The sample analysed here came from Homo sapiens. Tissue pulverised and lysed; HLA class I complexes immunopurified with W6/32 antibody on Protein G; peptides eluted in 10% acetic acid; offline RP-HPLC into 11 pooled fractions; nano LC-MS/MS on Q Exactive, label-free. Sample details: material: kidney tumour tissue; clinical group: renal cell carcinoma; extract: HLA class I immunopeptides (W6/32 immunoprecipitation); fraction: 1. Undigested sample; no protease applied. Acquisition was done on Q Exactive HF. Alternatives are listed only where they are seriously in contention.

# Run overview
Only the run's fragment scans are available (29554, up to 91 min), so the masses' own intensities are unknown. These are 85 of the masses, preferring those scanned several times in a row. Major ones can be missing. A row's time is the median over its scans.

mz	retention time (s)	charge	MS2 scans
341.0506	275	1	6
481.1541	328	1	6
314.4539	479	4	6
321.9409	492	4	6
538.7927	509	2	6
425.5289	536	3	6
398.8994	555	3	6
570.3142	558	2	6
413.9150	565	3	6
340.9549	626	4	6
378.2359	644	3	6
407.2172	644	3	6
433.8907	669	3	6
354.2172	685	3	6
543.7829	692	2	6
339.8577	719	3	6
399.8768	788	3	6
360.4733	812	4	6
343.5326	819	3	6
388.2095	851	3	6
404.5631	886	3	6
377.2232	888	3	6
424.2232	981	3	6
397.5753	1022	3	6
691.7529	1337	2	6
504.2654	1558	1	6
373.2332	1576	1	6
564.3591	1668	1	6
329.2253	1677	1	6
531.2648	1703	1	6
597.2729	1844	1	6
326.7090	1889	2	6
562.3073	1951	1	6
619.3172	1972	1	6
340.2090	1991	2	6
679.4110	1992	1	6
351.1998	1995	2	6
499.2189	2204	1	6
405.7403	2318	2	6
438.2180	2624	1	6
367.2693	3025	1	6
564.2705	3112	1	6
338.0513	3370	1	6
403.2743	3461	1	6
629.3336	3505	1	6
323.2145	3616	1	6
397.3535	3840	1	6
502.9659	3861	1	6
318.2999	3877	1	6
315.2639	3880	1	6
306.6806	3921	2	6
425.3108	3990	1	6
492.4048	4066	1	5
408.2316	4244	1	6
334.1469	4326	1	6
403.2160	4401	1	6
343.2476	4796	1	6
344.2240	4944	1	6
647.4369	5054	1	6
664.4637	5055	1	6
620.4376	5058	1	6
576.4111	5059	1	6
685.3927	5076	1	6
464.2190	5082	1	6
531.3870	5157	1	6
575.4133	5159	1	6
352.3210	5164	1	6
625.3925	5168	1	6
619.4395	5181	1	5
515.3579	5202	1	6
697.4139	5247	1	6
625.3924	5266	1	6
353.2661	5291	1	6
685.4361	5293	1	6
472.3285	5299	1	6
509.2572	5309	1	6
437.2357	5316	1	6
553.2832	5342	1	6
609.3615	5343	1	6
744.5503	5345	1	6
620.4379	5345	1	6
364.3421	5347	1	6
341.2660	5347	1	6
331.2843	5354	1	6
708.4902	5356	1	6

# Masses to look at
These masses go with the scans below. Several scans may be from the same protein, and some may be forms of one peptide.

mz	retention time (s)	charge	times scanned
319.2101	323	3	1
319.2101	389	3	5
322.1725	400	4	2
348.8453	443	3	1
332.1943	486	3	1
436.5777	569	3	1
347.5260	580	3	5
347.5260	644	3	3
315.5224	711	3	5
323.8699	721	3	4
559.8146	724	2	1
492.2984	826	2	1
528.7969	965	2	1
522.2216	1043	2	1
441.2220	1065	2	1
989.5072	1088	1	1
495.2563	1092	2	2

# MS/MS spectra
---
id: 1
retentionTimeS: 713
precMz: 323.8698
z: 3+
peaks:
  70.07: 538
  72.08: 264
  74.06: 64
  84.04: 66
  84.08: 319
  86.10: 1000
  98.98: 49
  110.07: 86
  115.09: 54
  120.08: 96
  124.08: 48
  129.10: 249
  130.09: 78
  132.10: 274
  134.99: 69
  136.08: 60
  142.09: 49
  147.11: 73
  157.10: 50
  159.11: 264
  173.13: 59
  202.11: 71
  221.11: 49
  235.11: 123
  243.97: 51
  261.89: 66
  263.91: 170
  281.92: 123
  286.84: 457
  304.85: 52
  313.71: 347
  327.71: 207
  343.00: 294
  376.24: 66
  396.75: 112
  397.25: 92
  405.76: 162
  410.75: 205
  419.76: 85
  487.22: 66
Matched peaks: 70.07: imm(P), 72.08: imm(V), 84.08: imm(K-NH3), 86.10: imm(L/I), 129.10: internal GV-CO, 132.10: y1, 157.10: internal GV, 327.71: b6++, 376.24: b7++, 397.25: y4-H2O, 410.75: b8-H2O++, 419.76: b8++
First choice: KRRGGVPSL
Confidence in the match: 0.90
Also possible: n/a

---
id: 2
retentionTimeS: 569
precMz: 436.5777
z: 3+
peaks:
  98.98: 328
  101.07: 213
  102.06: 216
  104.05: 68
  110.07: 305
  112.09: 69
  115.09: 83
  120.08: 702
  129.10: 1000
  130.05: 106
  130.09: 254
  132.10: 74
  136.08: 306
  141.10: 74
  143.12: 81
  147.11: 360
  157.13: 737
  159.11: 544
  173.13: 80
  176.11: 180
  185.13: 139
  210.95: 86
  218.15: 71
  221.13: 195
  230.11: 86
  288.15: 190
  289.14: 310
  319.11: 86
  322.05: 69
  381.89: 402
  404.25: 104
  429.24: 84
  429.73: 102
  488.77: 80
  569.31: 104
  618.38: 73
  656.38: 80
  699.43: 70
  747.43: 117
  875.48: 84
Matched peaks: 101.07: imm(Q), 102.06: imm(E), 120.08: imm(F), 129.10: y1-H2O, 130.09: y1-NH3, 147.11: y1, 157.13: a2, 185.13: b2, 404.25: y3, 429.24: y7-H2O++, 429.73: y7-NH3++, 488.77: y8++, 618.38: y5, 747.43: y6, 875.48: y7
First choice: AIFTQETIKEK
Confidence in the match: 0.99
Also possible: n/a

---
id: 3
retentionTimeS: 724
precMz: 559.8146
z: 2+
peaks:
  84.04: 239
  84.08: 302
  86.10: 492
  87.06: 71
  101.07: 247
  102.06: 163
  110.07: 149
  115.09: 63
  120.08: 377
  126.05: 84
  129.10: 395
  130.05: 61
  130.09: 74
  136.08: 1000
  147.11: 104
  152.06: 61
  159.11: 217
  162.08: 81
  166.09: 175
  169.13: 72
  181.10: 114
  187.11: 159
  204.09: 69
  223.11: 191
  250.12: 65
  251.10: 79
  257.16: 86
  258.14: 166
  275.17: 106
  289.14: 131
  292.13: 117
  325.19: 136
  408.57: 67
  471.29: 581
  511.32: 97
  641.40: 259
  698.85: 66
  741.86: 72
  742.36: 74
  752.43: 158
Matched peaks: 84.04: imm(Q-NH3), 84.08: imm(K-NH3), 86.10: imm(L/I), 101.07: imm(Q), 129.10: y1-H2O, 130.09: y1-NH3, 136.08: imm(Y), 147.11: y1, 159.11: a2, 187.11: b2, 223.11: internal SY-CO, 251.10: internal SY, 257.16: y2-H2O, 258.14: y2-NH3, 275.17: y2, 292.13: internal YQ, 325.19: internal PVQ, 471.29: y4, 641.40: y6, 752.43: y7-NH3
First choice: VSYQGLPVQK
Confidence in the match: 0.99
Also possible: n/a

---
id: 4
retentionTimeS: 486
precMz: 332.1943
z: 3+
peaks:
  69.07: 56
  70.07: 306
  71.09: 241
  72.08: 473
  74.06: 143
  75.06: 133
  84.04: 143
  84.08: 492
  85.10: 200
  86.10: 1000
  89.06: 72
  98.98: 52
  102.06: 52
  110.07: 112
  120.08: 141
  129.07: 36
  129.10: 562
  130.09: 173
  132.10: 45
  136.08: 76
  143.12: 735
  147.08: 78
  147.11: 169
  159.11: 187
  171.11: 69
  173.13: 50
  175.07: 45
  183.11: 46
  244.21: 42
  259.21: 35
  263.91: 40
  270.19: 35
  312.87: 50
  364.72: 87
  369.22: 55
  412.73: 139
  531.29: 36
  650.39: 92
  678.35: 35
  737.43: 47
Matched peaks: 74.06: y1++, 84.08: imm(K-NH3), 86.10: imm(L/I), 120.08: imm(F), 129.10: y1-H2O, 130.09: y1-NH3, 143.12: a2, 147.08: internal SS-CO, 147.11: y1, 171.11: b2, 175.07: internal SS, 270.19: internal IR, 369.22: y6++, 412.73: y7++, 650.39: y5, 737.43: y6
First choice: GISSIRSFK
Confidence in the match: 0.98
Also possible: n/a

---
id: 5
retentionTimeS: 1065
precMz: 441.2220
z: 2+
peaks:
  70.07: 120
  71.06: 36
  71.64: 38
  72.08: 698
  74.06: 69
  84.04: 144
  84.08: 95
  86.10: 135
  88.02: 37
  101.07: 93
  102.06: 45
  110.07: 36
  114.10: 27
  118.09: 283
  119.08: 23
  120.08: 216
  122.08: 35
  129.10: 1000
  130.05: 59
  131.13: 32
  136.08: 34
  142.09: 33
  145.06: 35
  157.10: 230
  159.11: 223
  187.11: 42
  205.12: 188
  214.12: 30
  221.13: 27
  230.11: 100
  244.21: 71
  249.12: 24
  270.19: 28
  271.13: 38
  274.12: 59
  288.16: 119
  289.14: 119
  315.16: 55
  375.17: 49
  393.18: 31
Matched peaks: 72.08: imm(V), 74.06: imm(T), 84.04: imm(Q-NH3), 101.07: imm(Q), 118.09: y1, 120.08: imm(F), 129.10: a2, 145.06: internal GS, 157.10: b2, 187.11: y2-H2O, 205.12: y2, 214.12: b3, 221.13: internal FT-CO, 230.11: internal TQ, 249.12: internal FT, 315.16: y3-H2O, 393.18: internal GSFT
First choice: GVGSFTQSV
Confidence in the match: 0.90
Also possible: n/a

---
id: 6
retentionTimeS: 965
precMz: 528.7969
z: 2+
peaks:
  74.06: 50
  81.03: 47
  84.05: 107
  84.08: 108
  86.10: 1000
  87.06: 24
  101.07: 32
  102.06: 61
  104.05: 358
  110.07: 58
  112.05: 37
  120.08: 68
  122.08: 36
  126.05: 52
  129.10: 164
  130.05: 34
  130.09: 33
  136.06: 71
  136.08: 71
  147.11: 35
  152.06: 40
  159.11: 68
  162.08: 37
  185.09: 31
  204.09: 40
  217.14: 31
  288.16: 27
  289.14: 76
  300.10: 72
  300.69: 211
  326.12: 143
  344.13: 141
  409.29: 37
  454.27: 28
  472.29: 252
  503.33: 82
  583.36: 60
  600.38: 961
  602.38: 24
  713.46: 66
Matched peaks: 74.06: imm(T), 84.05: a1, 84.08: imm(K-NH3), 86.10: imm(L/I), 101.07: imm(Q), 104.05: imm(M), 129.10: y1-H2O, 130.09: y1-NH3, 147.11: y1, 185.09: a2, 300.69: y5++, 326.12: b3-H2O, 344.13: b3, 454.27: internal PSIR, 503.33: y4, 583.36: y5-NH3, 600.38: y5, 713.46: y6
First choice: (pyro)-QTMLPSIRK
Confidence in the match: 0.95
Also possible: n/a

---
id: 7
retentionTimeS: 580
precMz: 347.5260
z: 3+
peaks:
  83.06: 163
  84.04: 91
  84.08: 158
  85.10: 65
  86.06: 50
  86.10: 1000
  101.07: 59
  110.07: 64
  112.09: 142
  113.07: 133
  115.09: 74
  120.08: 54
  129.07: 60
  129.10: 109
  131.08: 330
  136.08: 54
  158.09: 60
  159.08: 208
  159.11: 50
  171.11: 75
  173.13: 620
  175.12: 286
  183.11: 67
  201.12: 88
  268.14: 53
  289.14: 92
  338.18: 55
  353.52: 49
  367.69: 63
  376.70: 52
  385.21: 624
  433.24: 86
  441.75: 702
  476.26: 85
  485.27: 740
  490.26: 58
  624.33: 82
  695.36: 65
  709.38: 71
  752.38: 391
Matched peaks: 86.10: imm(L/I), 101.07: internal GA-CO, 112.09: imm(R-NH3), 120.08: imm(F), 129.07: internal GA, 131.08: a2, 136.08: imm(Y), 158.09: y1-NH3, 159.08: b2, 171.11: internal LG, 173.13: internal SL-CO, 175.12: y1, 183.11: internal SL-H2O, 201.12: internal SL, 338.18: y2, 376.70: y6-NH3++, 385.21: y6++, 433.24: y7-NH3++, 441.75: y7++, 476.26: y8-H2O++, 485.27: y8++, 624.33: y4-NH3, 695.36: y5-NH3, 752.38: y6-NH3
First choice: ASLGARFYR
Confidence in the match: 0.99
Also possible: n/a

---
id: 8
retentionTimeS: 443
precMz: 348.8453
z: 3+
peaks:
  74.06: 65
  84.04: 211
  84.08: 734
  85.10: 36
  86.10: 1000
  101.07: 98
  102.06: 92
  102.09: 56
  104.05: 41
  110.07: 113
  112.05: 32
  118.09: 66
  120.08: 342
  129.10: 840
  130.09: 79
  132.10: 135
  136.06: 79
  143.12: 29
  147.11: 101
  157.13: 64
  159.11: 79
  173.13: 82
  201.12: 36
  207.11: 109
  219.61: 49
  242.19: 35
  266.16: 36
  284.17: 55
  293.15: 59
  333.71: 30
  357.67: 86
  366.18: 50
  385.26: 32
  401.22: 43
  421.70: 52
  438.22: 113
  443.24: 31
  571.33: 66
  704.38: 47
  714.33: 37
Matched peaks: 84.04: imm(E-H2O), 86.10: imm(L/I), 101.07: imm(Q), 102.06: imm(E), 110.07: imm(H), 120.08: imm(F), 132.10: y1, 219.61: b4++, 293.15: b5++, 357.67: b6++, 421.70: b7++, 438.22: b4, 714.33: b6
First choice: RSGHFEQAI
Confidence in the match: 0.95
Also possible: n/a

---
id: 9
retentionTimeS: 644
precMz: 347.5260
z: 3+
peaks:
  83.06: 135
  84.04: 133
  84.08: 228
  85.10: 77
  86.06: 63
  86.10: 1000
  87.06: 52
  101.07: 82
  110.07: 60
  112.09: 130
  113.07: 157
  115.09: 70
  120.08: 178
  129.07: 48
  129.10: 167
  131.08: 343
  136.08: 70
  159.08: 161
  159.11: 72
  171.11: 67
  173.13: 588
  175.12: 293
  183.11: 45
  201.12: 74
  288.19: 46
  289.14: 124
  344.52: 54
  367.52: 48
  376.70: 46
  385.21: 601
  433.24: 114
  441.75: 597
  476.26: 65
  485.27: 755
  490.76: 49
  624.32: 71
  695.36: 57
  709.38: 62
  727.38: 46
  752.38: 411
Same precursor as scan 7. Recurring here: scan 7's b2, y1, y6++, y7++ and y8++.
Matched peaks: 86.10: imm(L/I), 101.07: internal GA-CO, 112.09: imm(R-NH3), 120.08: imm(F), 129.07: internal GA, 131.08: a2, 136.08: imm(Y), 159.08: b2, 171.11: internal LG, 173.13: internal SL-CO, 175.12: y1, 183.11: internal SL-H2O, 201.12: internal SL, 376.70: y6-NH3++, 385.21: y6++, 433.24: y7-NH3++, 441.75: y7++, 476.26: y8-H2O++, 485.27: y8++, 624.32: y4-NH3, 695.36: y5-NH3, 752.38: y6-NH3
First choice: ASLGARFYR
Confidence in the match: 0.98
Also possible: n/a

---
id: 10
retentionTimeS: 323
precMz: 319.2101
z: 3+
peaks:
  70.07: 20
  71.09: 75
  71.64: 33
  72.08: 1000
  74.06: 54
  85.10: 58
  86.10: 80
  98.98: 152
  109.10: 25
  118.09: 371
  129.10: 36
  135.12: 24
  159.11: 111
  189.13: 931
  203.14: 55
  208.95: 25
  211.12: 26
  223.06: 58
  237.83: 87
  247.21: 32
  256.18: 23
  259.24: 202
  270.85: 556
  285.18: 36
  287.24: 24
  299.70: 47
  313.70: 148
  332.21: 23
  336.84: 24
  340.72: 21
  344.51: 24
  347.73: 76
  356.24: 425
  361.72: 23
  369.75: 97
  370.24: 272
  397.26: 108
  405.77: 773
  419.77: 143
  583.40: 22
Matched peaks: 72.08: imm(V), 86.10: imm(L/I), 118.09: y1, 211.12: b2-NH3, 285.18: b5++, 313.70: b6++, 356.24: b3, 361.72: b7-NH3++, 370.24: b7++, 419.77: b8++
First choice: ARKGRGLVV
Confidence in the match: 0.98
Also possible: n/a

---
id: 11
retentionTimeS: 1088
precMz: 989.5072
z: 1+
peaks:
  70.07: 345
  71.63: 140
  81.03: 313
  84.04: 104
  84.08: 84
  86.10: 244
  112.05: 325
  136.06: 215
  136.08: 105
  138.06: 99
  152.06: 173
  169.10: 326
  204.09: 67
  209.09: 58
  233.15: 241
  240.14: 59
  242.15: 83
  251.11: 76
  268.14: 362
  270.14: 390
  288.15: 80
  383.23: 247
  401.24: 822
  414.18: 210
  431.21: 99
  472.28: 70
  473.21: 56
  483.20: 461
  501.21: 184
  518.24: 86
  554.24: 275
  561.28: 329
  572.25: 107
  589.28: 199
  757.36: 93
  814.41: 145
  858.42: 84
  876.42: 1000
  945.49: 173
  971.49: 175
Matched peaks: 70.07: imm(P), 84.04: a1, 86.10: imm(L/I), 136.08: imm(Y), 169.10: internal AP, 233.15: y2, 240.14: a2, 268.14: b2, 270.14: internal PAT, 383.23: y4-H2O, 401.24: y4, 431.21: b3, 472.28: y5, 501.21: b4-NH3, 518.24: b4, 561.28: a5, 572.25: b5-NH3, 589.28: b5, 757.36: b7, 858.42: b8, 971.49: precursor-H2O
First choice: (pyro)-QRYSAPATL
Confidence in the match: 0.99
Also possible: n/a

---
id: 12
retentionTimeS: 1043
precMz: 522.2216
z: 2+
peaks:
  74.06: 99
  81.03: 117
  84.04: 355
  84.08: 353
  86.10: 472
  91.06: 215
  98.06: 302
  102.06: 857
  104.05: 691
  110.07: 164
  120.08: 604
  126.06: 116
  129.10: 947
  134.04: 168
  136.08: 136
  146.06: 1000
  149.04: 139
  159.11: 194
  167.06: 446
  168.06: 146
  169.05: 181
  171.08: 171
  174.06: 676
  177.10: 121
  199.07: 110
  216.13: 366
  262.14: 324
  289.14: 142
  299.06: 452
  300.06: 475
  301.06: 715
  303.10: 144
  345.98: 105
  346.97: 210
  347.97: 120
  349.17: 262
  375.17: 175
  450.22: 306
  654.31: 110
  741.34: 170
Matched peaks: 74.06: imm(T), 84.04: imm(E-H2O), 84.08: imm(K-NH3), 102.06: imm(E), 104.05: imm(M), 120.08: imm(F), 134.04: y1, 146.06: a1, 174.06: b1, 262.14: y2, 303.10: b2, 349.17: y3, 450.22: y4, 654.31: y6, 741.34: y7
First choice: (ac)-MESGFTSKD
Confidence in the match: 0.99
Also possible: n/a

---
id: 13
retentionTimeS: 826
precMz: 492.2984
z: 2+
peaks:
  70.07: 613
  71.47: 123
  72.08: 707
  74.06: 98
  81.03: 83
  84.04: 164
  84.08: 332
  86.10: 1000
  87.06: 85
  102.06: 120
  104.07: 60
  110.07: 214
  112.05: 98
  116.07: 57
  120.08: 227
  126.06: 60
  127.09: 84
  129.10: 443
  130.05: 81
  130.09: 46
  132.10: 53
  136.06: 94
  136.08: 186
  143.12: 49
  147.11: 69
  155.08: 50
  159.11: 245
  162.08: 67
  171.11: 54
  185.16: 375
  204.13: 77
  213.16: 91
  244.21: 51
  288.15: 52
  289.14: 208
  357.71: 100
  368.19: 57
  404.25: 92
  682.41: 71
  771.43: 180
Matched peaks: 70.07: imm(P), 72.08: imm(V), 84.08: imm(K-NH3), 86.10: imm(L/I), 87.06: imm(N), 127.09: internal GP-CO, 129.10: y1-H2O, 130.09: y1-NH3, 143.12: internal LG-CO, 147.11: y1, 155.08: internal GP, 171.11: internal LG, 185.16: a2, 204.13: y2, 213.16: b2, 357.71: y7++, 368.19: internal GPNV, 404.25: y4, 771.43: y8
First choice: VLGPNVSIGK
Confidence in the match: 0.98
Also possible: n/a

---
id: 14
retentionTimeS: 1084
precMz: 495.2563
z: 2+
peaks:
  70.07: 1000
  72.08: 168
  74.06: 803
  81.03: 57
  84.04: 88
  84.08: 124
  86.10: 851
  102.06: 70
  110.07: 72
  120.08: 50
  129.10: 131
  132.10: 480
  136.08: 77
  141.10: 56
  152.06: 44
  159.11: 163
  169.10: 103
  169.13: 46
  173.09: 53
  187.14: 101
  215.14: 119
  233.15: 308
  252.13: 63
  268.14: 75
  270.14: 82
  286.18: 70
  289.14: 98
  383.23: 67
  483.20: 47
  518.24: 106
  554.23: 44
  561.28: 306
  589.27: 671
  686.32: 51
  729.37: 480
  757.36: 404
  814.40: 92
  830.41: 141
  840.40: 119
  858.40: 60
The same neutral mass as scan 11, in a different charge state and at about the same time. Recurring here: that scan's b2, b4, b5, b7, b8 and y2.
Matched peaks: 70.07: imm(P), 74.06: imm(T), 84.04: a1, 86.10: imm(L/I), 132.10: y1, 136.08: imm(Y), 141.10: internal AP-CO, 169.10: internal AP, 173.09: internal AT, 215.14: y2-H2O, 233.15: y2, 252.13: internal PAT-H2O, 268.14: b2, 270.14: internal PAT, 286.18: y3-H2O, 383.23: y4-H2O, 518.24: b4, 561.28: a5, 589.27: b5, 686.32: b6, 729.37: a7, 757.36: b7, 830.41: a8, 840.40: b8-H2O, 858.40: b8
First choice: (pyro)-QRYSAPATL
Confidence in the match: 0.99
Also possible: n/a

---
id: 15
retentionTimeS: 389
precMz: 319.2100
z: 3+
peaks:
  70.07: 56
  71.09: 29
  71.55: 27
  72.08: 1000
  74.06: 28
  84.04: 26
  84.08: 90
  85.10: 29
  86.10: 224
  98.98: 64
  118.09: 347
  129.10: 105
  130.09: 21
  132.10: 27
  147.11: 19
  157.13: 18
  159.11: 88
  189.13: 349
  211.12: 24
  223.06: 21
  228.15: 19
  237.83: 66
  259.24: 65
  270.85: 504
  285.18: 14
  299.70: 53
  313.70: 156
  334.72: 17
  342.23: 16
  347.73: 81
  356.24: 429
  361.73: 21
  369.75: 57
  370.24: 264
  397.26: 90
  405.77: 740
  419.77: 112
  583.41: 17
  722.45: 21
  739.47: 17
Same precursor as scan 10. Recurring here: scan 10's b3, b5++, b6++, b7++, b8++ and y1.
Matched peaks: 72.08: imm(V), 84.08: imm(K-NH3), 86.10: imm(L/I), 118.09: y1, 211.12: b2-NH3, 228.15: b2, 285.18: b5++, 313.70: b6++, 342.23: internal RKG, 356.24: b3, 370.24: b7++, 419.77: b8++, 722.45: b7-NH3, 739.47: b7
First choice: ARKGRGLVV
Confidence in the match: 0.98
Also possible: n/a

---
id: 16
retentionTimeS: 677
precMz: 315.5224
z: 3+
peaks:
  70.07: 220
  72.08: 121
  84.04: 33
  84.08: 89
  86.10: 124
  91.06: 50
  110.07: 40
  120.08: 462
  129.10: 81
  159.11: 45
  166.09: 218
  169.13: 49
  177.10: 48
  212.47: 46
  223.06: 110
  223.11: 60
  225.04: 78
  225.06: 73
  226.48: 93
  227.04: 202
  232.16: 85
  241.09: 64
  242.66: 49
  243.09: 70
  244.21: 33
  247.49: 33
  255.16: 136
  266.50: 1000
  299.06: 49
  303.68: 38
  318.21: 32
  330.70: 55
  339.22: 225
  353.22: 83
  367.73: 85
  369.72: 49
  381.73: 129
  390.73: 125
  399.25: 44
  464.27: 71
Matched peaks: 70.07: imm(P), 72.08: imm(V), 120.08: imm(F), 166.09: y1, 223.11: y2, 255.16: b4-NH3++, 303.68: b5-NH3++, 353.22: b6-NH3++, 381.73: b7-NH3++
First choice: RRGRPVGF
Confidence in the match: 0.85
Also possible: something else (0.15)

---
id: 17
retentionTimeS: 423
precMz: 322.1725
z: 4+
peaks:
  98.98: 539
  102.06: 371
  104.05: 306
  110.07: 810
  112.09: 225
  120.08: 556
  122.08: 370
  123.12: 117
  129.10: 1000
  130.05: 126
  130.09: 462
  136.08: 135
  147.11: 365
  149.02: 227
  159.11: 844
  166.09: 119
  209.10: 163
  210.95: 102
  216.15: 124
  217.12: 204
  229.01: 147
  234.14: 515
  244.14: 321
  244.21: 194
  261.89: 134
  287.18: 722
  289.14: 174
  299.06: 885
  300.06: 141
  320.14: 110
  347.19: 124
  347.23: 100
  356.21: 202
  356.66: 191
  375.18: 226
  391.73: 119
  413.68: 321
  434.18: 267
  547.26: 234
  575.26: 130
Matched peaks: 102.06: imm(E), 104.05: imm(M), 110.07: imm(H), 112.09: imm(R-NH3), 129.10: y1-H2O, 130.09: y1-NH3, 147.11: y1, 216.15: a2, 217.12: y2-NH3, 234.14: y2, 244.14: b2, 347.19: a3, 347.23: y3, 356.21: y6++, 356.66: b6++, 375.18: b3, 391.73: y7++, 413.68: b7++, 547.26: a5, 575.26: b5
First choice: RSMEAHNILSK
Confidence in the match: 0.99
Also possible: n/a

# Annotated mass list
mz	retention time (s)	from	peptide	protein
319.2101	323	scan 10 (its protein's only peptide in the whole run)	ARKGRGLVV	TXNL4A (rests on one peptide)
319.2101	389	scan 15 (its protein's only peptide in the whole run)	ARKGRGLVV	TXNL4A (rests on one peptide)
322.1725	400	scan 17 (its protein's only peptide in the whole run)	RSMEAHNILSK	SSU72 (rests on one peptide)
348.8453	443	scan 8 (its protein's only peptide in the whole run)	RSGHFEQAI	SPTBN1 (rests on one peptide)
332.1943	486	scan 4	GISSIRSFK	RPN1
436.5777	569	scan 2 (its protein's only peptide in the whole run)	AIFTQETIKEK	TMF1 (rests on one peptide)
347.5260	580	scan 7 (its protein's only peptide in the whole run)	ASLGARFYR	NDUFA4L2 (rests on one peptide)
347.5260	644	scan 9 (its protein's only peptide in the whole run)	ASLGARFYR	NDUFA4L2 (rests on one peptide)
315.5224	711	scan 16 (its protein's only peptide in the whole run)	RRGRPVGF	HNRNPK (rests on one peptide)
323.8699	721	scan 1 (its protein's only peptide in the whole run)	KRRGGVPSL	TMEM14A (rests on one peptide)
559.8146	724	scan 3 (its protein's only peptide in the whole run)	VSYQGLPVQK	LTBP1 (rests on one peptide)
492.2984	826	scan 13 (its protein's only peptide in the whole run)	VLGPNVSIGK	GMPPA (rests on one peptide)
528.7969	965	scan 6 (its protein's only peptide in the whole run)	(pyro)-QTMLPSIRK	HECTD1 (rests on one peptide)
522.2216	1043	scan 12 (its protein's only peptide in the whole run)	(ac)-MESGFTSKD	NNMT (rests on one peptide)
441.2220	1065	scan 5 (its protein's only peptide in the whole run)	GVGSFTQSV	ZNFX1 (rests on one peptide)
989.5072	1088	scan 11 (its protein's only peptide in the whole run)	(pyro)-QRYSAPATL	PDLIM2 (rests on one peptide)
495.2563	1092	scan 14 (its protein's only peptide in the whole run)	(pyro)-QRYSAPATL	PDLIM2 (rests on one peptide)